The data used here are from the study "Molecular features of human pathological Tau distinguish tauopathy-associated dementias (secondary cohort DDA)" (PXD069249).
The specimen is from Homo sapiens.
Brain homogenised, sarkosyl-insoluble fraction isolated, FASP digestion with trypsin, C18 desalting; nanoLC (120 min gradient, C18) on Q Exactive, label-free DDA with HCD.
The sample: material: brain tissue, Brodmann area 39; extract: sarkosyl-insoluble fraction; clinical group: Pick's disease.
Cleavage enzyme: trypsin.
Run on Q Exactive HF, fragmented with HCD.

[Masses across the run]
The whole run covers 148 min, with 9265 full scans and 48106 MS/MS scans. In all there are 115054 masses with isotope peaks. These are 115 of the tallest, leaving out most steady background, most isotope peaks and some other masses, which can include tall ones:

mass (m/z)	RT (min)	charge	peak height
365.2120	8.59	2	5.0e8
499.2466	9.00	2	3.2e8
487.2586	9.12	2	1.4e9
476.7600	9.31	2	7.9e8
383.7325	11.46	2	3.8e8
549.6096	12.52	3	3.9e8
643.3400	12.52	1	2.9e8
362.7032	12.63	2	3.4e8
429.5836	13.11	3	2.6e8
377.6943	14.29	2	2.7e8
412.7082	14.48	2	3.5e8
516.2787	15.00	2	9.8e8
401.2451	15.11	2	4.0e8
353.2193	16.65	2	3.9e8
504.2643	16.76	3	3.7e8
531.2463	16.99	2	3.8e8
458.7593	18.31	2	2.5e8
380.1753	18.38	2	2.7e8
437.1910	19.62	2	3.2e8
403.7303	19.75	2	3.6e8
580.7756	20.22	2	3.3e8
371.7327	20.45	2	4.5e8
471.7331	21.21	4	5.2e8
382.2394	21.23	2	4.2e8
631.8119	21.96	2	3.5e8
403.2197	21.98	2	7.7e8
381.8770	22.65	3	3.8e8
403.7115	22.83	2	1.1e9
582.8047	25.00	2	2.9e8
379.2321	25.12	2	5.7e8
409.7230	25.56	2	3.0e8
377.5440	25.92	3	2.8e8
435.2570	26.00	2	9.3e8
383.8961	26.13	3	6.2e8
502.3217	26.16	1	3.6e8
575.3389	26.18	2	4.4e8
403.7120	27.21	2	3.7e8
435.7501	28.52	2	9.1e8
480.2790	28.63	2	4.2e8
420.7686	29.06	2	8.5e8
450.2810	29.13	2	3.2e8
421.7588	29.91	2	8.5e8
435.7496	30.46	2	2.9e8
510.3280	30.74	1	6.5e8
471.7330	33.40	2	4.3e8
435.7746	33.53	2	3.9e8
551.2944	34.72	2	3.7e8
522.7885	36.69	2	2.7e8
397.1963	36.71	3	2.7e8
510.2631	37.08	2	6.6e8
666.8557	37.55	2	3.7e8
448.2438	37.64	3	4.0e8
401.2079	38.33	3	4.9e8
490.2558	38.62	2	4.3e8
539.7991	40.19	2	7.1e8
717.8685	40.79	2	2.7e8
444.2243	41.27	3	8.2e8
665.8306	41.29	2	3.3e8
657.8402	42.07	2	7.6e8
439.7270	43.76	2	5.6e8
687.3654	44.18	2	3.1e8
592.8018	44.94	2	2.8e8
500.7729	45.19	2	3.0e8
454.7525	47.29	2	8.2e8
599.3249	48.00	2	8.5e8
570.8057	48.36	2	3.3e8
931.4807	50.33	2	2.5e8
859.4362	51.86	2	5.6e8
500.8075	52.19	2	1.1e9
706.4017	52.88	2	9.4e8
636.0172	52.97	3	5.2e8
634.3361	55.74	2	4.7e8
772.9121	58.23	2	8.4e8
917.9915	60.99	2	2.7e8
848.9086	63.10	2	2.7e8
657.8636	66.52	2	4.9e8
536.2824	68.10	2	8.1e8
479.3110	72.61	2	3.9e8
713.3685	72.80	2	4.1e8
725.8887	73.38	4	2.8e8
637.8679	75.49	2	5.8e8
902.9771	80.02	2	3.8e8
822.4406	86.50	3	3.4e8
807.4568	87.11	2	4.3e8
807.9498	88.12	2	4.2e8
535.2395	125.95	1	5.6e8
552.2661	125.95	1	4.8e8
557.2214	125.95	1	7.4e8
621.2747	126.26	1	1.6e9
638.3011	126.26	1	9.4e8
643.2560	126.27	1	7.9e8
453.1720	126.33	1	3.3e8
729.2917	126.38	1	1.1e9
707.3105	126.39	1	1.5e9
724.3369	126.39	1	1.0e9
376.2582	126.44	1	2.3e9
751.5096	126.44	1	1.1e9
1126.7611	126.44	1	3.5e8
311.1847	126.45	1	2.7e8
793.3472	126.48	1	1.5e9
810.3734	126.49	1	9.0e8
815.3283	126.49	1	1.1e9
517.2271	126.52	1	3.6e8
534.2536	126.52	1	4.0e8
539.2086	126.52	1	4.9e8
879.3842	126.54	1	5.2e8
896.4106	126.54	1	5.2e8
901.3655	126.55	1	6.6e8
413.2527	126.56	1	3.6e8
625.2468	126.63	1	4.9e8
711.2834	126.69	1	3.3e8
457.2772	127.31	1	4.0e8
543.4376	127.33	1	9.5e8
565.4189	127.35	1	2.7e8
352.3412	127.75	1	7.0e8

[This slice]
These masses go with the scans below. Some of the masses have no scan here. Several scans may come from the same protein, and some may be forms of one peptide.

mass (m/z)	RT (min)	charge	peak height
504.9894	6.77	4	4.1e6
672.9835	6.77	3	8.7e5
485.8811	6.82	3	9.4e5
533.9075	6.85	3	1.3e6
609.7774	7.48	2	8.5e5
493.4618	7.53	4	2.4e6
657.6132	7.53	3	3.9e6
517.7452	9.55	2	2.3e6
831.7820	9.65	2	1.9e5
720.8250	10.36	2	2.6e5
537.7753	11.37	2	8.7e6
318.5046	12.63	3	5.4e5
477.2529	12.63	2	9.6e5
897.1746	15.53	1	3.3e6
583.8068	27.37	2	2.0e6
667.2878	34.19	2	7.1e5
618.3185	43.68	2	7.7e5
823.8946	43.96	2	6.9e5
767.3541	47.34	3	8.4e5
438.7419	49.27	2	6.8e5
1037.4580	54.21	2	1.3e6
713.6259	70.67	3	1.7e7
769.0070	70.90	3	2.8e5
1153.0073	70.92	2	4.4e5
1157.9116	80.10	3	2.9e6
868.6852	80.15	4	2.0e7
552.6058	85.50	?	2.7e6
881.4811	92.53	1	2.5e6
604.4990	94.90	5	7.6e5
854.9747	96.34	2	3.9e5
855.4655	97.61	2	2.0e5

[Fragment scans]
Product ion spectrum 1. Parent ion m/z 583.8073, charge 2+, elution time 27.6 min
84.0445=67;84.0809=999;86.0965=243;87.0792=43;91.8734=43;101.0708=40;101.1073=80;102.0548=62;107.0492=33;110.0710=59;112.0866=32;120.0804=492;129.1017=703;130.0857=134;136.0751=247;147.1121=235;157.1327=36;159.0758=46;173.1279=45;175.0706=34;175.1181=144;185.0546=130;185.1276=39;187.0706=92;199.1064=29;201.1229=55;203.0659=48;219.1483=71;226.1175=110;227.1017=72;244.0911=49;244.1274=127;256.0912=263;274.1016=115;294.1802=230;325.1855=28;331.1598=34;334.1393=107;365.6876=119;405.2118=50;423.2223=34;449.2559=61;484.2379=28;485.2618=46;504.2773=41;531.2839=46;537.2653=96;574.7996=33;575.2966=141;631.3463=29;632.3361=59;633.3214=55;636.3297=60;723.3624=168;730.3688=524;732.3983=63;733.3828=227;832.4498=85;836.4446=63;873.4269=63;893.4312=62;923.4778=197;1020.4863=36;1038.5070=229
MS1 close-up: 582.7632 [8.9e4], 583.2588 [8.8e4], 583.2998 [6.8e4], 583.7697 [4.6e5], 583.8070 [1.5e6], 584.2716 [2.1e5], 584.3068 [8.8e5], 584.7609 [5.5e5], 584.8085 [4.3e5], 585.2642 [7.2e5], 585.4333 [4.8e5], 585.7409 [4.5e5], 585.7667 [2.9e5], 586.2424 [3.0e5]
Assigned peaks: 147.11 (y1 +K), 294.18 (y2 +F), 423.22 (y3 +E), 537.27 (y4 +N), 636.33 (y5 +V), 723.36 (y6 +S), 836.44 (y7 +L), 923.48 (y8 +S), 1038.51 (y9 +D), 244.13 (b2 +KD), 331.16 (b3 +S), 873.43 (b8), 1020.49 (b9 +F), 129.10 (y1-H2O), 130.09 (y1-NH3), 405.21 (y3-H2O), 226.12 (b2-H2O), 227.10 (b2-NH3), 101.11 (a1), 574.80 (precursor-H2O²⁺), 575.30 (precursor-NH3²⁺), 84.04 (imm(E-H2O)), 84.08 (imm(K-NH3)), 86.10 (imm(L/I)), 102.05 (imm(E)), 120.08 (imm(F))
Top hit: KDSLSVNEFK
Match confidence: very high, 99%
Source protein: Protein S100-A13 (S100A13, Q99584)

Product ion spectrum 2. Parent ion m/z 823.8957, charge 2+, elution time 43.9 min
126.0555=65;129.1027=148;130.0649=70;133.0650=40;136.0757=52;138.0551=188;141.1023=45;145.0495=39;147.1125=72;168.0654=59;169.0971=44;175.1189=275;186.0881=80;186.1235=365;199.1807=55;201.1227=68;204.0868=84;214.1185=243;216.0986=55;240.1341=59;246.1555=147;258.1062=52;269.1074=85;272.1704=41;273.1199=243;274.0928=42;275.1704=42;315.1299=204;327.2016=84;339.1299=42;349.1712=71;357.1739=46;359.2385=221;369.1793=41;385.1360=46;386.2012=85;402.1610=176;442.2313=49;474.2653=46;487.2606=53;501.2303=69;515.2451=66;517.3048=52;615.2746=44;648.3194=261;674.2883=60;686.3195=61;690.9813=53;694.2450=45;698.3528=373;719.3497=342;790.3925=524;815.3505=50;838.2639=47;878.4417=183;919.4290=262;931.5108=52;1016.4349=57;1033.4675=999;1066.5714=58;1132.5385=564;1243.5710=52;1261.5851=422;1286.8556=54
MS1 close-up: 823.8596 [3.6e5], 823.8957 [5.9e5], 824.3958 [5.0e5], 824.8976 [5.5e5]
Assigned peaks: 175.12 (y1 +R), 246.16 (y2 +A), 359.24 (y3 +I), 474.27 (y4 +D), 648.32 (y5 +C(pam)), 719.35 (y6 +A), 790.39 (y7 +A), 919.43 (y8 +E), 1033.47 (y9 +N), 1132.54 (y10 +V), 1261.59 (y11 +E), 201.12 (b2 +IS), 386.20 (b4 +GQ), 515.25 (b5 +E), 1016.43 (y9-NH3), 1243.57 (y11-H2O), 686.32 (y12-H2O²⁺), 240.13 (b3-H2O), 369.18 (b4-NH3), 186.09 (internal-GQ), 186.12 (internal-VN-CO), 214.12 (internal-VN), 258.11 (internal-QE), 273.12 (internal-SGQ), 315.13 (internal-GQE), 357.17 (internal-QEV), 402.16 (internal-SGQE)
Top hit: ISGQEVNEAAC(pam)DIAR
Match confidence: very high, 99%
Source protein: Betaine--homocysteine S-methyltransferase 1 (BHMT, Q93088)

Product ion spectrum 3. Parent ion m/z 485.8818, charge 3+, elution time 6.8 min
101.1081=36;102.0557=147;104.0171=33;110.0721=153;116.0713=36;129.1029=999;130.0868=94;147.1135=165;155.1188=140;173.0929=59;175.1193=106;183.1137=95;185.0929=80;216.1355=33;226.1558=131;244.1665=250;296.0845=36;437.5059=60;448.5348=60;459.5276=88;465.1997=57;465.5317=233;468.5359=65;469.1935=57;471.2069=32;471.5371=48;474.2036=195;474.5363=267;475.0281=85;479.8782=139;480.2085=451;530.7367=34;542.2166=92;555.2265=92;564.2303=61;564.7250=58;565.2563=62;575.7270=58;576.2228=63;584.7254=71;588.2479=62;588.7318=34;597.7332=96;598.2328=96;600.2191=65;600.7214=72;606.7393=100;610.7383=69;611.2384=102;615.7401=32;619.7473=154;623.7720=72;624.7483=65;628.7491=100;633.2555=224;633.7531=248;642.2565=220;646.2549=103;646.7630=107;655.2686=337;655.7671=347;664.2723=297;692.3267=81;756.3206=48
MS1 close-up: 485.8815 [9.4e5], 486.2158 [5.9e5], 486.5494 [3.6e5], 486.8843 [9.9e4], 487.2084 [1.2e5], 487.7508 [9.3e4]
Assigned peaks: -
Top hit: unidentified

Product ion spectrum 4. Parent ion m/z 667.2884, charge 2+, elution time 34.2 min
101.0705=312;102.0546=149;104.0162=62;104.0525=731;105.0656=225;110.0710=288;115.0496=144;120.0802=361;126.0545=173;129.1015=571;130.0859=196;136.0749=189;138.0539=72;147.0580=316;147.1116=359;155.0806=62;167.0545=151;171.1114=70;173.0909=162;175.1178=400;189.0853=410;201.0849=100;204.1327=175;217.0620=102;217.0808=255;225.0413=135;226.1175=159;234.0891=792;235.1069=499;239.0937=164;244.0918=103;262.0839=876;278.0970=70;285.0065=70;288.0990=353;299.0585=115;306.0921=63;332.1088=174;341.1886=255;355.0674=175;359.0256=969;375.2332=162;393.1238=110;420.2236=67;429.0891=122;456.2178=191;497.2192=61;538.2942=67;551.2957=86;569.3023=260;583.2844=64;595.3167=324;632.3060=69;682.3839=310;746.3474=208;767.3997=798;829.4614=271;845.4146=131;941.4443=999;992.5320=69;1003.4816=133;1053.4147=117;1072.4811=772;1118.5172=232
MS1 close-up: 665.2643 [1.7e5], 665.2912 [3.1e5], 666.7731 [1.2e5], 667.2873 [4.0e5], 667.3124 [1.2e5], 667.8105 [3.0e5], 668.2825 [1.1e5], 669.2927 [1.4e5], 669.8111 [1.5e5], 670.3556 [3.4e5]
Assigned peaks: 175.12 (y1 +R), 375.23 (y3 +SL), 538.29 (y4 +Y), 595.32 (y5 +G), 767.40 (y7 +TA), 941.44 (y8 +C(pam)), 1072.48 (y9 +M), 262.08 (b2 +SC(pam)), 393.12 (b3 +M), 234.09 (a2), 104.05 (imm(M)), 136.07 (imm(Y))
Top hit: SC(pam)MC(pam)TAGYSLR
Match confidence: very high, 99%
Source protein: Prolow-density lipoprotein receptor-related protein 1 (LRP1, Q07954)

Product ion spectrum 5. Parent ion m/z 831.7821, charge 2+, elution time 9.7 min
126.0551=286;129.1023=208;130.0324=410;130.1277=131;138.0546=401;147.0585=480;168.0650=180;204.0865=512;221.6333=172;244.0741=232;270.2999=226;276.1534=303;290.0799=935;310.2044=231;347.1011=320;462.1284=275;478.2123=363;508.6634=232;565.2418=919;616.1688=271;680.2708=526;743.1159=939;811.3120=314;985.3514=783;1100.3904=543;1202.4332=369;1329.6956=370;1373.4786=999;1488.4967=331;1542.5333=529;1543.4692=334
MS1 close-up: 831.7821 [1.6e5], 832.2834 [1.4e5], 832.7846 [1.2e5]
Assigned peaks: 276.15 (y2 +EK), 478.21 (y4 +SD), 565.24 (y5 +S), 680.27 (y6 +D), 811.31 (y7 +M), 985.35 (y8 +C(pam)), 1100.39 (y9 +D), 1373.48 (y12 +GDT), 1488.50 (y13 +D), 290.08 (b2 +C(pam)D), 347.10 (b3 +G), 462.13 (b4 +D), 129.10 (y1-H2O), 147.06 (a1)
Top hit: C(pam)DGDTDC(pam)MDSSDEK
Match confidence: very high, 99%
Source protein: Prolow-density lipoprotein receptor-related protein 1 (LRP1, Q07954)

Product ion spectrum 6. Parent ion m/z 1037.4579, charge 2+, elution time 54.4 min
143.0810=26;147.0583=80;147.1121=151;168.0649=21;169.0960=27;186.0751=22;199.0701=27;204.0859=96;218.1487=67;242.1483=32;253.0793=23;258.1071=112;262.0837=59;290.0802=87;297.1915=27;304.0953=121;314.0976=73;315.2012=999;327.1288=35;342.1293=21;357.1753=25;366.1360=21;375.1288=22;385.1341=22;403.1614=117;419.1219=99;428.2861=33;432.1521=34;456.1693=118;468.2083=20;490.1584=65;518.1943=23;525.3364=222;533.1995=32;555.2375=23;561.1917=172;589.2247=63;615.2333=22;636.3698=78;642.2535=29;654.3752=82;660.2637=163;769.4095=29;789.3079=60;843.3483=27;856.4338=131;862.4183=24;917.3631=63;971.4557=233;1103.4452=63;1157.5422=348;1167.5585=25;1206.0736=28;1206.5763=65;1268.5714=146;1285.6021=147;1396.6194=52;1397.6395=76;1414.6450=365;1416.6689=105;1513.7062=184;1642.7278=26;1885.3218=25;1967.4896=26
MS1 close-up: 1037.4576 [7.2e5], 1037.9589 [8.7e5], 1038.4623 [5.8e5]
Assigned peaks: 147.11 (y1 +K), 218.15 (y2 +A), 315.20 (y3 +P), 428.29 (y4 +I), 525.34 (y5 +P), 654.38 (y6 +E), 769.41 (y7 +D), 856.43 (y8 +S), 971.46 (y9 +D), 1157.54 (y10 +W), 1285.60 (y11 +Q), 1414.65 (y12 +E), 1513.71 (y13 +V), 143.08 (b2 +AA), 258.11 (b3 +D), 432.15 (b4 +C(pam)), 561.19 (b5 +E), 660.26 (b6 +V), 789.31 (b7 +E), 917.36 (b8 +Q), 1103.45 (b9 +W), 297.19 (y3-H2O), 636.37 (y6-H2O), 1268.57 (y11-NH3), 1396.62 (y12-H2O), 642.25 (b6-H2O), 533.20 (a5), 169.10 (internal-PA), 262.08 (internal-DC(pam)-CO), 290.08 (internal-DC(pam)), 304.10 (internal-C(pam)E), 342.13 (internal-DEP), 357.18 (internal-VEQ), 403.16 (internal-C(pam)EV), 419.12 (internal-DC(pam)E), 490.16 (internal-ADC(pam)E)
Top hit: AADC(pam)EVEQWDSDEPIPAK
Match confidence: very high, 99%
Source protein: Glyoxylate reductase/hydroxypyruvate reductase (GRHPR, Q9UBQ7)

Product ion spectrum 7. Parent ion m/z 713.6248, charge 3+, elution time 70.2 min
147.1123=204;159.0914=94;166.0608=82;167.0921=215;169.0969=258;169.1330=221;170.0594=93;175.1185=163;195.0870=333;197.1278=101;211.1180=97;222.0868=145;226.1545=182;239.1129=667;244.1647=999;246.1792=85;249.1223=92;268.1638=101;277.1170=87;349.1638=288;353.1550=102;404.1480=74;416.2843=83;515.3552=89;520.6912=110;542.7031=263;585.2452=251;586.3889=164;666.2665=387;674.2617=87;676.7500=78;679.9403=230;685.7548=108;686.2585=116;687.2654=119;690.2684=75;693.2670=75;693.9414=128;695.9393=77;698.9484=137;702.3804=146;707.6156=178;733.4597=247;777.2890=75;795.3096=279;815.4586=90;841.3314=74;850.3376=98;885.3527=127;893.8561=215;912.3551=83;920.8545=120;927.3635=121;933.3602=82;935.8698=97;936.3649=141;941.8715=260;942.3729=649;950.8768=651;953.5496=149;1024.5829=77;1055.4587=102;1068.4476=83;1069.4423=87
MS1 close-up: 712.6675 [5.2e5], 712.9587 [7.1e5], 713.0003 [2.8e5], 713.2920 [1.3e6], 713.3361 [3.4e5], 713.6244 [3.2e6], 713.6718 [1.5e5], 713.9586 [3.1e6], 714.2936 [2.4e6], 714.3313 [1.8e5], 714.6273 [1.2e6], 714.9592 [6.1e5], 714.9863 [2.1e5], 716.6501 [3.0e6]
Assigned peaks: -
Top hit: not identified

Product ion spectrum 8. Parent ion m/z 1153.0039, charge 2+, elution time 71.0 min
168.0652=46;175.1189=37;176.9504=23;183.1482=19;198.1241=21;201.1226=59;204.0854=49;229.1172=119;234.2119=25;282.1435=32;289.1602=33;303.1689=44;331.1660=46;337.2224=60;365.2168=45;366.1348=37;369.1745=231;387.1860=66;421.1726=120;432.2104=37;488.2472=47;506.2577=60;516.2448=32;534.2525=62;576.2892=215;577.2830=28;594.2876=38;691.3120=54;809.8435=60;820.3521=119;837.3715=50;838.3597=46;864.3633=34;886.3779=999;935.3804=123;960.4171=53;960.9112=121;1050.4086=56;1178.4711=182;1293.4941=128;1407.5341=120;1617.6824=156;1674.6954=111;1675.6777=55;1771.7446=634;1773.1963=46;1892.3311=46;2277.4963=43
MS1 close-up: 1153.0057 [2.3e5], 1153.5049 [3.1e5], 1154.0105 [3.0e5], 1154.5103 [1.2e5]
Assigned peaks: 175.12 (y1 +R), 289.16 (y2 +N), 576.29 (y4 +C(pam)I), 691.31 (y5 +D), 820.35 (y6 +E), 935.38 (y7 +N(deam)), 1050.41 (y8 +D), 1178.47 (y9 +Q), 1293.49 (y10 +D), 1407.53 (y11 +N), 1617.68 (y13 +PL), 1674.70 (y14 +G), 1771.74 (y15 +P), 886.38 (y15²⁺), 229.12 (b2 +DL), 387.19 (b4 +TG), 534.25 (b5 +F), 369.17 (b4-H2O), 516.24 (b5-H2O), 201.12 (a2), 506.26 (a5), 365.22 (internal-PGPL), 594.29 (internal-PGPLND)
Top hit: DLTGFPGPLNDQDN(deam)EDC(pam)INR
Match confidence: very high, 99%
Source protein: Alpha-2-macroglobulin (A2M, P01023)

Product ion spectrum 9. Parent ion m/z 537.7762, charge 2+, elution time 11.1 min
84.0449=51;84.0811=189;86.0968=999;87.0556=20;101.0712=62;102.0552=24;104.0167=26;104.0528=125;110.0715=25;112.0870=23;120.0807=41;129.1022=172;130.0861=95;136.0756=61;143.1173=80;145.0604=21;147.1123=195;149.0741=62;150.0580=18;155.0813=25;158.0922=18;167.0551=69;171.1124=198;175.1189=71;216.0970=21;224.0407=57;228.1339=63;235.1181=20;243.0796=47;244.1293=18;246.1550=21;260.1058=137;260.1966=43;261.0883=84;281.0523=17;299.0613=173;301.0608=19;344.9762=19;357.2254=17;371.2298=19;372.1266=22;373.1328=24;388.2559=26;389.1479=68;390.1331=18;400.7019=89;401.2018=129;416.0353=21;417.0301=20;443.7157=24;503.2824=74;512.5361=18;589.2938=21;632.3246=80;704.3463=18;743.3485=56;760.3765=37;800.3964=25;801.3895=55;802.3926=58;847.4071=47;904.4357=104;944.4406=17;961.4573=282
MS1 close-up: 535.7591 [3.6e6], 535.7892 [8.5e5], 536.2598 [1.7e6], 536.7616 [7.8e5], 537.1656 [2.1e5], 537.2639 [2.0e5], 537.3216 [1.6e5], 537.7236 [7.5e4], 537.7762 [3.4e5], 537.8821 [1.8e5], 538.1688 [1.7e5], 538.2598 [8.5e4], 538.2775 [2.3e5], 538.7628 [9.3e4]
Assigned peaks: 147.11 (y1 +K), 260.20 (y2 +I), 388.26 (y3 +Q), 503.28 (y4 +D), 632.32 (y5 +E), 760.38 (y6 +Q), 847.41 (y7 +S), 904.44 (y8 +G), 961.46 (y9 +G), 171.11 (b2 +LG), 228.13 (b3 +G), 129.10 (y1-H2O), 130.09 (y1-NH3), 371.23 (y3-NH3), 743.35 (y6-NH3), 443.72 (y8-H2O²⁺), 143.12 (a2), 145.06 (internal-GS), 216.10 (internal-SQ), 373.13 (internal-QED), 84.04 (imm(E-H2O)), 84.08 (imm(K-NH3)), 86.10 (imm(L/I)), 101.07 (imm(Q)), 102.06 (imm(E))
Top hit: LGGSQEDQIK
Match confidence: very high, 99%
Source protein: Transaldolase (TALDO1, P37837)

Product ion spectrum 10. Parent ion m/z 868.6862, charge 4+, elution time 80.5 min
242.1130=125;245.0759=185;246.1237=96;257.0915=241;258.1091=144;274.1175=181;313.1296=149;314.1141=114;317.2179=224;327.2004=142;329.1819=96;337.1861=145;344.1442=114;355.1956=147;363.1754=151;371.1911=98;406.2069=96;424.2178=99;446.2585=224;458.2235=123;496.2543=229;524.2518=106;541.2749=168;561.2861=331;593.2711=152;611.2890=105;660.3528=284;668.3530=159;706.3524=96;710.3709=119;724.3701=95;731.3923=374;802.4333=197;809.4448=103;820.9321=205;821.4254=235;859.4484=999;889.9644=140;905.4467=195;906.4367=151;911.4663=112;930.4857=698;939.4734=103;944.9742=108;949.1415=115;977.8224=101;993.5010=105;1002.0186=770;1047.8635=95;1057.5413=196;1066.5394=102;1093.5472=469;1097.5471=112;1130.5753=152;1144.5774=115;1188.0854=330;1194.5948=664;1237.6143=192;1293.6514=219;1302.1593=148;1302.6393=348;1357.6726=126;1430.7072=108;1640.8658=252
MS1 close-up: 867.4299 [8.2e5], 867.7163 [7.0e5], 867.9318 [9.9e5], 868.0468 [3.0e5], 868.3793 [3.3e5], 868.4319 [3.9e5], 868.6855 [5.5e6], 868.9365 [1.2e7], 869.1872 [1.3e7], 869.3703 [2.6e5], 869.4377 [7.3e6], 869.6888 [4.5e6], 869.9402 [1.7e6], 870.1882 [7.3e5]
Assigned peaks: 317.22 (y3 +LGK), 446.26 (y4 +E), 561.29 (y5 +D), 660.35 (y6 +V), 731.39 (y7 +A), 802.43 (y8 +A), 859.45 (y9 +G), 930.49 (y10 +A), 1093.55 (y11 +Y), 1194.59 (y12 +T), 1293.65 (y13 +V), 1430.71 (y14 +H), 1640.87 (y16 +PL), 820.93 (y16²⁺), 1002.02 (y19²⁺ +PQH), 668.35 (y19³⁺), 1130.58 (y21²⁺ +EQ), 1188.09 (y22²⁺ +D), 1237.61 (y23²⁺ +V), 977.82 (y27³⁺), 1047.86 (y29³⁺ +PL), 274.12 (b2 +WS), 541.27 (b5 +GPL), 1097.55 (b10), 944.97 (y18-NH3²⁺), 993.50 (y19-NH3²⁺), 1057.54 (y20-NH3²⁺), 313.13 (b3-H2O), 246.12 (a2), 242.11 (internal-SGP), 245.08 (internal-DE), 258.11 (internal-QE), 329.18 (internal-SLQ), 344.14 (internal-EVD), 355.20 (internal-SGPL), 363.18 (internal-PQH), 371.19 (internal-LQE), 458.22 (internal-SLQE), 710.37 (internal-PQHPLH)
Top hit: WSGPLSLQEVDEQPQHPLHVTYAGAAVDELGK
Match confidence: very high, 99%
Source protein: Phosphatidylethanolamine-binding protein 1 (PEBP1, P30086)

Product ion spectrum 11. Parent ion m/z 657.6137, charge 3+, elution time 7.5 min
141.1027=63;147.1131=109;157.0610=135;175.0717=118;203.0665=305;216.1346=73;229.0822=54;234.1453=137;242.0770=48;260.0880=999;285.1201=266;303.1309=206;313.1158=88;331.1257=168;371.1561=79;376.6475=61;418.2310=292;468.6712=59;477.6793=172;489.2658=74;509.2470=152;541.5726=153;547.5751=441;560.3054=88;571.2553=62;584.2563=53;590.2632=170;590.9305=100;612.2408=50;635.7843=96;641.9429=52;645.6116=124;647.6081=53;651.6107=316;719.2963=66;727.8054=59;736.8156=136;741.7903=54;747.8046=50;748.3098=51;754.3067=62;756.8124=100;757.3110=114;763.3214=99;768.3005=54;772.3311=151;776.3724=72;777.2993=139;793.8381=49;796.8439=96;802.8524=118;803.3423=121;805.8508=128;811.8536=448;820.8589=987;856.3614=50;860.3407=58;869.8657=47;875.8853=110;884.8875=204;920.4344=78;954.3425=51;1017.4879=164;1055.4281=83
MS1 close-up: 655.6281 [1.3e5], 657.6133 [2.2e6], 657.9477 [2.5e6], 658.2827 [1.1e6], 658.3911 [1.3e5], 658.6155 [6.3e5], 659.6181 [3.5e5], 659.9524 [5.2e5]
Assigned peaks: 147.11 (y1 +K), 234.15 (y2 +S), 418.23 (y4 +PS), 489.27 (y5 +A), 560.31 (y6 +A), 776.37 (y8 +SE), 920.43 (y10 +GS), 1017.49 (y11 +P), 509.25 (y11²⁺), 736.82 (y15²⁺), 772.33 (y16²⁺ +A), 820.86 (y17²⁺ +P), 571.26 (y18³⁺ +A), 884.89 (y19²⁺ +G), 590.26 (y19³⁺), 203.07 (b2 +SD), 260.09 (b3 +G), 331.13 (b4 +A), 954.34 (b10), 477.68 (b10²⁺), 741.79 (b16²⁺), 777.30 (b17²⁺ +A), 216.13 (y2-H2O), 727.81 (y15-H2O²⁺), 763.32 (y16-H2O²⁺), 811.85 (y17-H2O²⁺), 875.89 (y19-H2O²⁺), 242.08 (b3-H2O), 313.12 (b4-H2O), 468.67 (b10-H2O²⁺), 768.30 (b17-H2O²⁺), 860.34 (b19-H2O²⁺), 175.07 (a2), 303.13 (a4), 651.61 (precursor-H2O³⁺)
Top hit: SDGAPASDSKPGSSEAAPSSK plus a calcium ion in place of two protons (+37.947 Da), site not determined
Match confidence: high, 90%
Source protein: Brain acid soluble protein 1 (BASP1, P80723)

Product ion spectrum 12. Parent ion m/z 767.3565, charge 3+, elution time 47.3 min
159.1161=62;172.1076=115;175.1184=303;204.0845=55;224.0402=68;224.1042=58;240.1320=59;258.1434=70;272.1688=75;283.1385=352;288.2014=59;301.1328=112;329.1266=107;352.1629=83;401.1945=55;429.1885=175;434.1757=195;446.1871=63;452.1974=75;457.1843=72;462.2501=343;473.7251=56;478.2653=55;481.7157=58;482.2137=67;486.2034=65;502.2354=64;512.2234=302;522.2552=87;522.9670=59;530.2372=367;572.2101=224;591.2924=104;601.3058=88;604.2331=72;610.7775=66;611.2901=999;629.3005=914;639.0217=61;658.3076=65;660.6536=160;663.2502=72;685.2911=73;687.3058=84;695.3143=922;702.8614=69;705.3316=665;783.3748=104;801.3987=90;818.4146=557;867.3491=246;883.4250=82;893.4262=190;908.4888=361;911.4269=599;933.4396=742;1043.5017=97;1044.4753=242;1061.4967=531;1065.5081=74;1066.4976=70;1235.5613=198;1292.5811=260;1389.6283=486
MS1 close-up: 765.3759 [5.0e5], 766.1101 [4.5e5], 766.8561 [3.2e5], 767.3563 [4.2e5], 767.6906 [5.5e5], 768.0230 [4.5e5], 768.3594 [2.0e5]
Assigned peaks: 175.12 (y1 +R), 288.20 (y2 +L), 462.25 (y3 +C(pam)), 591.29 (y4 +E), 705.33 (y5 +N), 818.41 (y6 +I), 933.44 (y7 +D), 1061.50 (y8 +Q), 1235.56 (y9 +C(pam)), 1292.58 (y10 +G), 1389.63 (y11 +P), 695.31 (y11²⁺), 429.19 (b4), 530.24 (b5 +T), 629.30 (b6 +V), 783.37 (b8 +PG), 911.43 (b9 +Q), 1065.51 (b11 +PG), 801.40 (y6-NH3), 401.19 (y6-NH3²⁺), 1043.50 (y8-H2O), 1044.48 (y8-NH3), 522.26 (y8-H2O²⁺), 512.22 (b5-H2O), 611.29 (b6-H2O), 893.43 (b9-H2O), 502.24 (a5), 601.31 (a6), 283.14 (internal-PGQ), 329.13 (internal-PGC(pam)), 457.18 (internal-QPGC(pam)), 572.21 (internal-PGC(pam)QD), 685.29 (internal-PGC(pam)QDI)
Top hit: SGFHTVPGQPGC(pam)QDINEC(pam)LR
Match confidence: very high, 99%
Source protein: Prolow-density lipoprotein receptor-related protein 1 (LRP1, Q07954)

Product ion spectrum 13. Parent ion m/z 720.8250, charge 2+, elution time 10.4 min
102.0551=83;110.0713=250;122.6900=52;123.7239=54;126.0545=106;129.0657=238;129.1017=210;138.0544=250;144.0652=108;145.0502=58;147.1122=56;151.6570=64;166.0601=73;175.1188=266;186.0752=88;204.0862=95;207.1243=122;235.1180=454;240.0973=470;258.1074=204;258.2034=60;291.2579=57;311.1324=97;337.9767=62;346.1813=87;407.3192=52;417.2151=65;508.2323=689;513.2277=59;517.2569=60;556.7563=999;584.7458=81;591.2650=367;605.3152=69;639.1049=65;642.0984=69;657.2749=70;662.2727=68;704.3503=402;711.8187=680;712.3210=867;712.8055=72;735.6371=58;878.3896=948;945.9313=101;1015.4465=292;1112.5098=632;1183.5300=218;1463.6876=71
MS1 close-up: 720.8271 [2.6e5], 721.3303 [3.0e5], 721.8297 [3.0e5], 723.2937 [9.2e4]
Assigned peaks: 175.12 (y1 +R), 346.18 (y3 +NG), 417.22 (y4 +A), 591.27 (y5 +C(pam)), 704.35 (y6 +I), 878.39 (y7 +C(pam)), 1015.45 (y8 +H), 508.23 (y8²⁺), 1112.51 (y9 +P), 556.76 (y9²⁺), 1183.53 (y10 +A), 258.11 (b2 +EQ), 240.10 (b2-H2O), 311.13 (b3-H2O), 102.06 (a1), 711.82 (precursor-H2O²⁺), 712.32 (precursor-NH3²⁺), 207.12 (internal-PH-CO), 235.12 (internal-PH), 110.07 (imm(H))
Top hit: EQAPHC(pam)IC(pam)ANGR
Match confidence: very high, 99%
Source protein: Alpha-2-macroglobulin (A2M, P01023)

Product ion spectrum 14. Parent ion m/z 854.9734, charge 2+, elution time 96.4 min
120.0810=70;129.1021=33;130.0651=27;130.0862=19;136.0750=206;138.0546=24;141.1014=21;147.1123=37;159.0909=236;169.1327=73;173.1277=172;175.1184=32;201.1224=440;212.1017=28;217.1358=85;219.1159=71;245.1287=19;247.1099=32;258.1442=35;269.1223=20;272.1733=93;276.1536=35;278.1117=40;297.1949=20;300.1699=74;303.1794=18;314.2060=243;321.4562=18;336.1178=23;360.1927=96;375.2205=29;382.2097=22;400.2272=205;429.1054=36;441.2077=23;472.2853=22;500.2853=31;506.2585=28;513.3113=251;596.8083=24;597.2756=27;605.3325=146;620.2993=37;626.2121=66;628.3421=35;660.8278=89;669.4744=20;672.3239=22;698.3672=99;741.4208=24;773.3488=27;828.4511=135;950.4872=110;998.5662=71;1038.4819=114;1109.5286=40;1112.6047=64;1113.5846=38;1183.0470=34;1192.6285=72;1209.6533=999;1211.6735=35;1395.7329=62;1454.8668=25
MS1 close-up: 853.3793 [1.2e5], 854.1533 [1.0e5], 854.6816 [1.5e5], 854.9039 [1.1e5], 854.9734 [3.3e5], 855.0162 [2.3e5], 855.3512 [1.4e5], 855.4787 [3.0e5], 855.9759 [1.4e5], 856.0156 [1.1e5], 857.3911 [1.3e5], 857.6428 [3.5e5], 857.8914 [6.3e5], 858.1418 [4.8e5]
Assigned peaks: 175.12 (y1 +R), 303.18 (y3 +AG), 400.23 (y4 +P), 513.31 (y5 +I), 628.34 (y6 +D), 741.42 (y7 +L), 828.45 (y8 +S), 998.57 (y10 +GL), 1112.60 (y11 +N), 1209.65 (y12 +P), 605.33 (y12²⁺), 1395.73 (y13 +W), 698.37 (y13²⁺), 201.12 (b2 +TV), 314.21 (b3 +L), 500.29 (b4 +W), 1192.63 (y12-NH3), 596.81 (y12-NH3²⁺), 173.13 (a2), 212.10 (internal-PN), 258.14 (internal-GLS), 269.12 (internal-PNG), 272.17 (internal-LW-CO), 300.17 (internal-LW), 382.21 (internal-PNGL), 159.09 (imm(W))
Top hit: TVLWPNGLSLDIPAGR
Match confidence: very high, 99%
Source protein: Prolow-density lipoprotein receptor-related protein 1 (LRP1, Q07954)

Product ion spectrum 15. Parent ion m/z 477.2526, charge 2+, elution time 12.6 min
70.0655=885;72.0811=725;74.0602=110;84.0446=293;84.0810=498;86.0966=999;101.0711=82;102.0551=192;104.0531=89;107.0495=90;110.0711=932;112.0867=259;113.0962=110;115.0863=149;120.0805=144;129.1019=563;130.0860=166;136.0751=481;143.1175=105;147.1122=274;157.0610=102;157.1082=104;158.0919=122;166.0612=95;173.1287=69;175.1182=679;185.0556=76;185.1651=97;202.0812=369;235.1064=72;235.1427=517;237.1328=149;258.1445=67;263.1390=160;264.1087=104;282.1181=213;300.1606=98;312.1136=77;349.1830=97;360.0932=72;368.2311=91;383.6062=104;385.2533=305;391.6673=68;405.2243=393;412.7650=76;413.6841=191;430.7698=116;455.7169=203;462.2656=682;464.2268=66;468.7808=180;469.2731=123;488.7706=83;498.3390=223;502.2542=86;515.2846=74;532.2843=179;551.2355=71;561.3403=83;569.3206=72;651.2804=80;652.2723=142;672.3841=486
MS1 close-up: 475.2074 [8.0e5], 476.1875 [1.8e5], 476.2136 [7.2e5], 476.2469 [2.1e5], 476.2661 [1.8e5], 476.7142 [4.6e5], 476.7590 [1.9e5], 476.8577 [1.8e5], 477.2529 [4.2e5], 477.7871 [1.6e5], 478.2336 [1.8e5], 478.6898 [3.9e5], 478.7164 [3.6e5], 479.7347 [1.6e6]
Assigned peaks: 175.12 (y1 +R), 385.25 (y3 +PL), 498.34 (y4 +I), 672.38 (y5 +C(pam)), 405.22 (y6²⁺ +H), 282.12 (b3 +SGH), 157.11 (y1-H2O), 158.09 (y1-NH3), 368.23 (y3-NH3), 264.11 (b3-H2O), 551.24 (b5-H2O), 70.07 (imm(P)), 86.10 (imm(L/I)), 110.07 (imm(H)), 112.09 (imm(R-NH3))
Top hit: SGHC(pam)IPLR
Match confidence: very high, 99%
Source protein: Prolow-density lipoprotein receptor-related protein 1 (LRP1, Q07954)

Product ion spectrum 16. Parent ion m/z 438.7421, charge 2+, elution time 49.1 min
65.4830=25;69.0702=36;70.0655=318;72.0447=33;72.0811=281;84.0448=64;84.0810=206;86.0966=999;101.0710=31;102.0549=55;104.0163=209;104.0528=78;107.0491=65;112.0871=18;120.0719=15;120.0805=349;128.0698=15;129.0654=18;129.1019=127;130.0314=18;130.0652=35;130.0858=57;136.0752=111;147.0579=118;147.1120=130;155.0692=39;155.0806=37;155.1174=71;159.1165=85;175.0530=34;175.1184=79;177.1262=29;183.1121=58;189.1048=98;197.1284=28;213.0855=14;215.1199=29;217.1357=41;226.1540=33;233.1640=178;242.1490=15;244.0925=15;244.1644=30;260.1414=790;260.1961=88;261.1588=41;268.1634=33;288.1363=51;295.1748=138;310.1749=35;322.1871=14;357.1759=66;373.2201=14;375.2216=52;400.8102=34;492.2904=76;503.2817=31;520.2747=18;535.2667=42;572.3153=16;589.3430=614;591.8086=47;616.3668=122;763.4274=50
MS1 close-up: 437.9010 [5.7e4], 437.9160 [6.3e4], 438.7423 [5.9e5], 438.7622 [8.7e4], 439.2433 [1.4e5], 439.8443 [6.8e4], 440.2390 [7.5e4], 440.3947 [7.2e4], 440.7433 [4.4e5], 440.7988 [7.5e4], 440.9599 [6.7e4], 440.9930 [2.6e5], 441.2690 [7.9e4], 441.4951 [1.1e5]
Assigned peaks: 175.12 (y1 +R), 322.19 (y2 +F), 492.29 (y4 +GI), 589.34 (y5 +P), 295.17 (y5²⁺), 288.14 (b2 +C(pam)I), 572.32 (y5-NH3), 147.06 (a1), 260.14 (a2), 155.08 (internal-PG), 268.16 (internal-IPG), 70.07 (imm(P)), 86.10 (imm(L/I)), 112.09 (imm(R-NH3)), 120.08 (imm(F))
Top hit: C(pam)IPGIFR
Match confidence: high, 85%
Next best: other (very low, 15%)
Source protein: Prolow-density lipoprotein receptor-related protein 1 (LRP1, Q07954)
Probably co-isolated: IFLQDIK, charge 2, m/z 438.76; its peaks: 147.11 (y1), 260.20 (y2), 261.16 (b2), 375.22 (y3), 503.28 (y4), 616.37 (y5), 763.43 (y6)

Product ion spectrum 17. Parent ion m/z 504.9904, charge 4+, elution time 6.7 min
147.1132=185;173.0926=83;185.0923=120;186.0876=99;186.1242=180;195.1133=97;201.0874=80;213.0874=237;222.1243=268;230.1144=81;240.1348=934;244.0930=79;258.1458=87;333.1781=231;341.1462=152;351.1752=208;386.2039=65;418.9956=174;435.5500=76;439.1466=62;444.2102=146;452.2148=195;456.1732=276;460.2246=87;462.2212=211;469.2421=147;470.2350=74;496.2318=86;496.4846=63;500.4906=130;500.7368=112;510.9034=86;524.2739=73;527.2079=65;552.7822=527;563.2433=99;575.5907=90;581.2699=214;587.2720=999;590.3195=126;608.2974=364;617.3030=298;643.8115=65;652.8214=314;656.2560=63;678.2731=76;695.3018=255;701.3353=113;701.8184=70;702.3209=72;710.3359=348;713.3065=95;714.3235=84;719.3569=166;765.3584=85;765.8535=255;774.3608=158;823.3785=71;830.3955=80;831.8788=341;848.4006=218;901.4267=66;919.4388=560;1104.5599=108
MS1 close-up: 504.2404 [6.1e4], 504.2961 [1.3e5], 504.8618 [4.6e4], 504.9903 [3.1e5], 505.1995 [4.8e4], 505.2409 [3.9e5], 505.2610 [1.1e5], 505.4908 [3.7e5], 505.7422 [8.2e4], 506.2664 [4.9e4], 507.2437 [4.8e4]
Assigned peaks: 147.11 (y1 +K), 333.18 (y3 +GE), 462.22 (y4 +E), 590.32 (y5 +K), 719.36 (y6 +E), 848.40 (y7 +E), 919.44 (y8 +A), 460.22 (y8²⁺), 524.27 (y9²⁺ +K), 1104.56 (y10 +G), 552.78 (y10²⁺), 617.30 (y11²⁺ +E), 652.82 (y12²⁺ +A), 435.55 (y12³⁺), 710.34 (y13²⁺ +D), 774.36 (y14²⁺ +Q), 831.88 (y15²⁺ +D), 587.27 (y16³⁺ +P), 258.15 (b2 +EK), 713.31 (b6), 714.32 (b13²⁺), 581.27 (b16³⁺ +KEG), 444.21 (y4-H2O), 351.18 (y6-H2O²⁺), 830.40 (y7-H2O), 901.43 (y8-H2O), 608.30 (y11-H2O²⁺), 643.81 (y12-H2O²⁺), 701.82 (y13-NH3²⁺), 765.36 (y14-H2O²⁺), 765.85 (y14-NH3²⁺), 240.13 (b2-H2O), 452.21 (b4-H2O), 695.30 (b6-H2O), 500.49 (precursor-H2O⁴⁺), 500.74 (precursor-NH3⁴⁺), 173.09 (internal-AE-CO), 185.09 (internal-PD-CO), 186.12 (internal-GK), 201.09 (internal-AE), 213.09 (internal-PD), 244.09 (internal-DQ), 341.15 (internal-PDQ), 386.20 (internal-AEGK), 456.17 (internal-PDQD), 469.24 (internal-KPDQ), 527.21 (internal-PDQDA), 656.26 (internal-PDQDAE), 702.32 (y13-NH3²⁺ 13C)
Top hit: EKPDQDAEGKAEEKEGEK
Match confidence: very high, 99%
Source protein: Brain acid soluble protein 1 (BASP1, P80723)

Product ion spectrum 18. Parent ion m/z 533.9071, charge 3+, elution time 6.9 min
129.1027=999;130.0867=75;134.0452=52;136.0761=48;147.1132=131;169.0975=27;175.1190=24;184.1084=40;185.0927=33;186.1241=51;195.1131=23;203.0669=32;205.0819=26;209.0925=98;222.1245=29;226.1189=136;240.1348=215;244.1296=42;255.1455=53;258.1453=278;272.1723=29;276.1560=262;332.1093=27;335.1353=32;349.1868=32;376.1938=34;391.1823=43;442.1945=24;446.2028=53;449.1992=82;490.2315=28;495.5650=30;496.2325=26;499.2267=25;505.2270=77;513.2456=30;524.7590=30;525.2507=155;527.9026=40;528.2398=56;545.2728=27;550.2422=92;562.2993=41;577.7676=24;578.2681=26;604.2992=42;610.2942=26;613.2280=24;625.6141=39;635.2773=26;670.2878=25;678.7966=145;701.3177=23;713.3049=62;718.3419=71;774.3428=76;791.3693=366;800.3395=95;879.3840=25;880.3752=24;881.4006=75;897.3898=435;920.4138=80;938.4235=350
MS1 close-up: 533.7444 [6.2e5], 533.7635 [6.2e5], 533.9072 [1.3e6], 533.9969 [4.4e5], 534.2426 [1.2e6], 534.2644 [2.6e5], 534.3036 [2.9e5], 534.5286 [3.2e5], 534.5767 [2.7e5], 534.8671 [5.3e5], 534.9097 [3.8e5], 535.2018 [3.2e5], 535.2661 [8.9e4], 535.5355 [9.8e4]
Assigned peaks: 175.12 (y1 +R), 376.19 (y3 +NS), 550.24 (y4 +C(pam)), 713.30 (y5 +Y), 800.34 (y6 +S), 897.39 (y7 +P), 449.20 (y7²⁺), 513.25 (y8²⁺ +K), 577.77 (y9²⁺ +E), 635.28 (y10²⁺ +D), 678.80 (y11²⁺ +S), 495.57 (y12³⁺ +K), 244.13 (b2 +DK), 879.38 (y7-H2O), 670.29 (y11-NH3²⁺), 226.12 (b2-H2O), 527.90 (precursor-H2O³⁺), 332.11 (internal-SDE), 136.08 (imm(Y)), 528.24 (precursor-H2O³⁺ 13C), 578.27 (y9²⁺ 13C)
Top hit: DKSDEKPSYC(pam)NSR
Match confidence: very high, 99%
Source protein: Prolow-density lipoprotein receptor-related protein 1 (LRP1, Q07954)

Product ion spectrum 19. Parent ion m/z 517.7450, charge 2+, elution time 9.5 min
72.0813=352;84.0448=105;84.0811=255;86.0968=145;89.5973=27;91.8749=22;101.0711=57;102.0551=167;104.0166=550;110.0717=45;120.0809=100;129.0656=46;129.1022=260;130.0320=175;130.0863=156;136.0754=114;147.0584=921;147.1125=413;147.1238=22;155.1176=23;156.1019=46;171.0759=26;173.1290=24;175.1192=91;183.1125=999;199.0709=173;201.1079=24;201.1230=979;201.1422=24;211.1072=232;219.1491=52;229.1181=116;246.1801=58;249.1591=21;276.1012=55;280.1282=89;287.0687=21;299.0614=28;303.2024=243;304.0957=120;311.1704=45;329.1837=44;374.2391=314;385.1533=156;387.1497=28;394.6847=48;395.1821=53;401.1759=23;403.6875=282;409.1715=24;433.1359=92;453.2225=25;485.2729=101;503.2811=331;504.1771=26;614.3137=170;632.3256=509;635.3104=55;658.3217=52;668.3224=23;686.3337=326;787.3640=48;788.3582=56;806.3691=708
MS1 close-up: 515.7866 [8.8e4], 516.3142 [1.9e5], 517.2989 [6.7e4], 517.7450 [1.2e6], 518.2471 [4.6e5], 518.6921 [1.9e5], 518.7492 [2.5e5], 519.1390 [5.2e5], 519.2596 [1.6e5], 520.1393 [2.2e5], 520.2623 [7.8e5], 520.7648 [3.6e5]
Assigned peaks: 147.11 (y1 +K), 246.18 (y2 +V), 303.20 (y3 +G), 374.24 (y4 +A), 503.28 (y5 +E), 632.33 (y6 +E), 806.37 (y7 +C(pam)), 403.69 (y7²⁺), 453.22 (y8²⁺ +V), 229.12 (b2 +EV), 129.10 (y1-H2O), 130.09 (y1-NH3), 485.27 (y5-H2O), 614.31 (y6-H2O), 788.36 (y7-H2O), 394.68 (y7-H2O²⁺), 211.11 (b2-H2O), 385.15 (b3-H2O), 102.06 (a1), 201.12 (a2), 101.07 (internal-AG-CO), 129.07 (internal-AG), 276.10 (internal-C(pam)E-CO), 304.10 (internal-C(pam)E), 387.15 (internal-EEAG), 433.14 (internal-C(pam)EE), 504.18 (internal-C(pam)EEA), 72.08 (imm(V)), 84.04 (imm(E-H2O)), 84.08 (imm(K-NH3))
Top hit: EVC(pam)EEAGVK
Match confidence: very high, 99%
Source protein: Diphosphoinositol polyphosphate phosphohydrolase 1 (NUDT3, O95989)

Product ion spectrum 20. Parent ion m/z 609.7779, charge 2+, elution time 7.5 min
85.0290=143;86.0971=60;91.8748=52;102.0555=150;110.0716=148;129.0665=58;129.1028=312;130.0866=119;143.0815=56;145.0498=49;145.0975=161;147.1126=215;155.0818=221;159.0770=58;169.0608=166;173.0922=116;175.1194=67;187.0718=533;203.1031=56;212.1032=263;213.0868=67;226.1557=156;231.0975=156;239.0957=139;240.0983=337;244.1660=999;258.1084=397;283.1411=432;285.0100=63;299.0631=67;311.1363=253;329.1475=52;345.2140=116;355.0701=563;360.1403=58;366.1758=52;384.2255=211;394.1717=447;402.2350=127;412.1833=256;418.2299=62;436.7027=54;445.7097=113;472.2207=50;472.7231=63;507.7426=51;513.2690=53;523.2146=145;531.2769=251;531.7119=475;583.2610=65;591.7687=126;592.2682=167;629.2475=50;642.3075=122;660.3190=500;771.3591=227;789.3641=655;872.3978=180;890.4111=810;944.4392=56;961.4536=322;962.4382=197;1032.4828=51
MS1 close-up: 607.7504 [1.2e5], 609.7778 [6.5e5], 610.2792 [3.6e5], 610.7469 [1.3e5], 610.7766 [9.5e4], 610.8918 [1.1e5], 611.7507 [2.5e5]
Assigned peaks: 147.11 (y1 +K), 244.17 (y2 +P), 345.21 (y3 +T), 402.24 (y4 +G), 531.28 (y5 +E), 660.32 (y6 +E), 789.36 (y7 +E), 890.41 (y8 +T), 445.71 (y8²⁺), 961.45 (y9 +A), 1032.48 (y10 +A), 187.07 (b2 +EG), 258.11 (b3 +A), 329.15 (b4 +A), 129.10 (y1-H2O), 130.09 (y1-NH3), 226.16 (y2-H2O), 384.23 (y4-H2O), 513.27 (y5-H2O), 642.31 (y6-H2O), 771.36 (y7-H2O), 872.40 (y8-H2O), 436.70 (y8-H2O²⁺), 472.22 (y9-H2O²⁺), 507.74 (y10-H2O²⁺), 169.06 (b2-H2O), 240.10 (b3-H2O), 311.14 (b4-H2O), 412.18 (b5-H2O), 102.06 (a1), 159.08 (a2), 129.07 (internal-GA), 143.08 (internal-AA), 145.10 (internal-AT-CO), 155.08 (internal-AT-H2O), 173.09 (internal-AT), 203.10 (internal-TE-CO), 213.09 (internal-TE-H2O), 231.10 (internal-TE), 360.14 (internal-TEE)
Top hit: EGAATEEEGTPK
Match confidence: very high, 99%
Source protein: Brain acid soluble protein 1 (BASP1, P80723)

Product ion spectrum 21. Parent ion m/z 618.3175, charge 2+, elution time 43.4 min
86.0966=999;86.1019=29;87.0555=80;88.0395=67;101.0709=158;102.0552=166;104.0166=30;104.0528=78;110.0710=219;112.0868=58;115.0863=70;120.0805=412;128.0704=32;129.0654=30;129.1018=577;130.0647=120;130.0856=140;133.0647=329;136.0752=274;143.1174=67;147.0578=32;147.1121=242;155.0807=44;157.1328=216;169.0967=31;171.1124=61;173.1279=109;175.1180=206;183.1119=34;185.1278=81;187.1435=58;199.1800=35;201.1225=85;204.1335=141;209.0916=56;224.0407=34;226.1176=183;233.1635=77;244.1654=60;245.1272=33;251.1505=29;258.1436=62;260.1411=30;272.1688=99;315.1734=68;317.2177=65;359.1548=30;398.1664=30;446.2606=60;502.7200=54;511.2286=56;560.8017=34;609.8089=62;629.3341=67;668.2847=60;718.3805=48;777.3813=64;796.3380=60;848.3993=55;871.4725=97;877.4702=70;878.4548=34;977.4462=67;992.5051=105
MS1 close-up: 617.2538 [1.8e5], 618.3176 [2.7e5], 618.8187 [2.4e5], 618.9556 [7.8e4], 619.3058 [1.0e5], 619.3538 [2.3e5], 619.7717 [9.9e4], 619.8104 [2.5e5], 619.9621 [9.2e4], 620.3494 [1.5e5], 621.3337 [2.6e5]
Assigned peaks: 147.11 (y1 +K), 204.13 (y2 +G), 317.22 (y3 +L), 446.26 (y4 +E), 877.47 (y8), 992.51 (y9 +D), 560.80 (y10²⁺ +K), 359.15 (b3 +DKD), 129.10 (y1-H2O), 130.09 (y1-NH3), 226.12 (b2-H2O), 398.17 (b4-H2O), 88.04 (a1), 86.10 (imm(L/I)), 87.06 (imm(N)), 102.06 (imm(E)), 120.08 (imm(F))
Top hit: DKDGNFLELGK
Match confidence: very high, 99%
Source protein: Voltage-dependent calcium channel subunit alpha-2/delta-3 (CACNA2D3, Q8IZS8)

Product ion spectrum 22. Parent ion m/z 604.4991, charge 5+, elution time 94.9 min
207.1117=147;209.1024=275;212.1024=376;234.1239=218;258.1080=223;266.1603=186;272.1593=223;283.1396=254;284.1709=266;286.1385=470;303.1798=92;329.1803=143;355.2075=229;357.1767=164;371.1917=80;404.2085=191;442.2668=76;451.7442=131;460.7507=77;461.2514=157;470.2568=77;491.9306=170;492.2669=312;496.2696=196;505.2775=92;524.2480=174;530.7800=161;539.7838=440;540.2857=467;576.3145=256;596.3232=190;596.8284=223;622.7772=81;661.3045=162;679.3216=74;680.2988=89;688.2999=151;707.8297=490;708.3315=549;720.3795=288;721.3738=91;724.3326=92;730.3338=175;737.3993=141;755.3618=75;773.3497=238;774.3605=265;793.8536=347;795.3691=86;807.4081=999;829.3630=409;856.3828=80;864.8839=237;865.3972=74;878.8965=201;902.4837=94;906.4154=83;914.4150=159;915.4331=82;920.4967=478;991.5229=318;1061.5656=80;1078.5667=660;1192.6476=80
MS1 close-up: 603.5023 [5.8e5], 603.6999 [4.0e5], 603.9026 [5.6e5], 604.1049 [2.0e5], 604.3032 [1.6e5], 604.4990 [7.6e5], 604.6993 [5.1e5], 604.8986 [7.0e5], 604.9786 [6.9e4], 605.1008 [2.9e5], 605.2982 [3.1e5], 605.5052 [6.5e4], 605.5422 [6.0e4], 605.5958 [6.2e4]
Assigned peaks: 284.17 (y2 +HK), 355.21 (y3 +A), 492.27 (y4 +H), 303.18 (y5²⁺ +L), 720.38 (y6 +D), 807.41 (y7 +S), 404.21 (y7²⁺), 920.50 (y8 +L), 460.75 (y8²⁺), 991.52 (y9 +A), 496.27 (y9²⁺), 1078.57 (y10 +S), 539.78 (y10²⁺), 596.32 (y11²⁺ +L), 737.40 (y14²⁺ +PNA), 491.93 (y14³⁺), 286.14 (b3 +VAD), 357.18 (b4 +A), 470.26 (b5 +L), 707.83 (b14²⁺), 773.35 (b15²⁺ +M), 878.90 (b17²⁺ +PN), 914.42 (b18²⁺ +A), 266.16 (y2-H2O), 902.48 (y8-H2O), 451.74 (y8-H2O²⁺), 530.78 (y10-H2O²⁺), 329.18 (a4), 442.27 (a5), 209.10 (internal-AH), 212.10 (internal-PN), 258.11 (internal-ADA), 272.16 (internal-ALS), 283.14 (internal-PNA), 371.19 (internal-ADAL), 540.29 (y10²⁺ 13C), 596.83 (y11²⁺ 13C), 708.33 (b14²⁺ 13C)
Top hit: VADALTNAVAHVDDMPNALSALSDLHAHK and a sodium ion in place of a proton (+21.982 Da), position not fixed by the fragments
Match confidence: high, 90%
Source protein: Hemoglobin subunit alpha (HBA1, P69905) (or a close relative)

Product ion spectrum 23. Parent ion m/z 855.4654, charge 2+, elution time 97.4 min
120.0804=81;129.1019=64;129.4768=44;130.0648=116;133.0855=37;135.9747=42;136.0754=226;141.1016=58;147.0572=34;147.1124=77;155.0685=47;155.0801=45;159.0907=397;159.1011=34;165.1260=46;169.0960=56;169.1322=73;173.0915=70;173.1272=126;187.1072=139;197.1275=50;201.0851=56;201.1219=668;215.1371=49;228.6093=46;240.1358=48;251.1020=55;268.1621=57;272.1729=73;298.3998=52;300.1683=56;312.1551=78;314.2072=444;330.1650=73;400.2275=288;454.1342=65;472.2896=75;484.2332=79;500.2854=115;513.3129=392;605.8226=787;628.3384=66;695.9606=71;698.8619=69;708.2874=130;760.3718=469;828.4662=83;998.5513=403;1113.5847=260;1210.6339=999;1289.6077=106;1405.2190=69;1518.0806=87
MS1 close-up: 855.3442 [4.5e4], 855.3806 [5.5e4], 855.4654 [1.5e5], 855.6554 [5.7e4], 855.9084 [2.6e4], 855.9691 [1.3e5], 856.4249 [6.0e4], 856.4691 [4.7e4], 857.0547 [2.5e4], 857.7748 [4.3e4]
Compared with scan 14, the neutral mass is about 0.98 Da heavier. The peaks in common include that scan's b2, b3, b4, y4, y5, y6, y8 and y10. Shifted by that mass, divided by the ion's charge: that scan's y11 to 1113.58, y12 to 1210.63, y12²⁺ to 605.82, y13²⁺ to 698.86.
Assigned peaks: 400.23 (y4), 513.31 (y5 +I), 628.34 (y6 +D), 828.47 (y8 +SL), 998.55 (y10 +GL), 1113.58 (y11 +N(deam)), 1210.63 (y12 +P), 605.82 (y12²⁺), 698.86 (y13²⁺ +W), 201.12 (b2 +TV), 314.21 (b3 +L), 500.29 (b4 +W), 173.13 (a2), 472.29 (a4), 141.10 (internal-PA-CO), 169.10 (internal-PA), 272.17 (internal-LW-CO), 300.17 (internal-LW), 159.09 (imm(W))
Top hit: TVLWPN(deam)GLSLDIPAGR
Match confidence: very high, 99%
Source protein: Prolow-density lipoprotein receptor-related protein 1 (LRP1, Q07954)

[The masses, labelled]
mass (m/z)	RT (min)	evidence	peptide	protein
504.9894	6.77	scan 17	EKPDQDAEGKAEEKEGEK	BASP1
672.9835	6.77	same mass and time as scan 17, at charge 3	EKPDQDAEGKAEEKEGEK	BASP1
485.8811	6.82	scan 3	unlabelled	-
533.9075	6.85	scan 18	DKSDEKPSYC(pam)NSR	LRP1
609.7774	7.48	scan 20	EGAATEEEGTPK	BASP1
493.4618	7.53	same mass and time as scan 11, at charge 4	SDGAPASDSKPGSSEAAPSSK plus a calcium ion in place of two protons (+37.947 Da), site not determined	BASP1
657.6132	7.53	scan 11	SDGAPASDSKPGSSEAAPSSK with a calcium ion in place of two protons (+37.947 Da); the site is not settled	BASP1
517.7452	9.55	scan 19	EVC(pam)EEAGVK	NUDT3
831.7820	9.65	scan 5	C(pam)DGDTDC(pam)MDSSDEK	LRP1
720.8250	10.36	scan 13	EQAPHC(pam)IC(pam)ANGR	A2M
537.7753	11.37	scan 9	LGGSQEDQIK	TALDO1
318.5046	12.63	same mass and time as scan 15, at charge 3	SGHC(pam)IPLR	LRP1
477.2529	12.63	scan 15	SGHC(pam)IPLR	LRP1
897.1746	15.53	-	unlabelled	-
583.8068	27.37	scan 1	KDSLSVNEFK	S100A13
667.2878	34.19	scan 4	SC(pam)MC(pam)TAGYSLR	LRP1
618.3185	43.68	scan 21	DKDGNFLELGK	CACNA2D3
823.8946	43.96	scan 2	ISGQEVNEAAC(pam)DIAR	BHMT
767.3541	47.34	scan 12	SGFHTVPGQPGC(pam)QDINEC(pam)LR	LRP1
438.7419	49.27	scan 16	C(pam)IPGIFR	LRP1
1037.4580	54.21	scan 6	AADC(pam)EVEQWDSDEPIPAK	GRHPR
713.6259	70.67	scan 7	unlabelled	-
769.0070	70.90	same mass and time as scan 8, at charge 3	DLTGFPGPLNDQDN(deam)EDC(pam)INR	A2M
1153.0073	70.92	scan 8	DLTGFPGPLNDQDN(deam)EDC(pam)INR	A2M
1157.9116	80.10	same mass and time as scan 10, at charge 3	WSGPLSLQEVDEQPQHPLHVTYAGAAVDELGK	PEBP1
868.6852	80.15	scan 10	WSGPLSLQEVDEQPQHPLHVTYAGAAVDELGK	PEBP1
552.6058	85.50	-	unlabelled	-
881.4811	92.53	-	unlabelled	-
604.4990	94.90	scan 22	VADALTNAVAHVDDMPNALSALSDLHAHK and a sodium ion in place of a proton (+21.982 Da), position not fixed by the fragments	HBA1 (or a close relative)
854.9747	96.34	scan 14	TVLWPNGLSLDIPAGR	LRP1
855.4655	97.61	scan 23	TVLWPN(deam)GLSLDIPAGR	LRP1

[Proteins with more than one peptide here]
- Scans 4, 5, 12, 14, 15, 16, 18 and 23: 7 peptides of Prolow-density lipoprotein receptor-related protein 1 (LRP1, Q07954). These scans cover residues 697-712, 1082-1095, 1870-1880, 2552-2564, 3426-3432, 3622-3629 and 3811-3830 of its 4544 residues.
- Scans 8 and 13: 2 peptides of Alpha-2-macroglobulin (A2M, P01023). These scans cover residues 626-645 and 842-853 of its 1474 residues.
- Scans 11, 17 and 20: 3 peptides of Brain acid soluble protein 1 (BASP1, P80723). These scans cover residues 27-38, 56-73 and 164-184 of its 227 residues.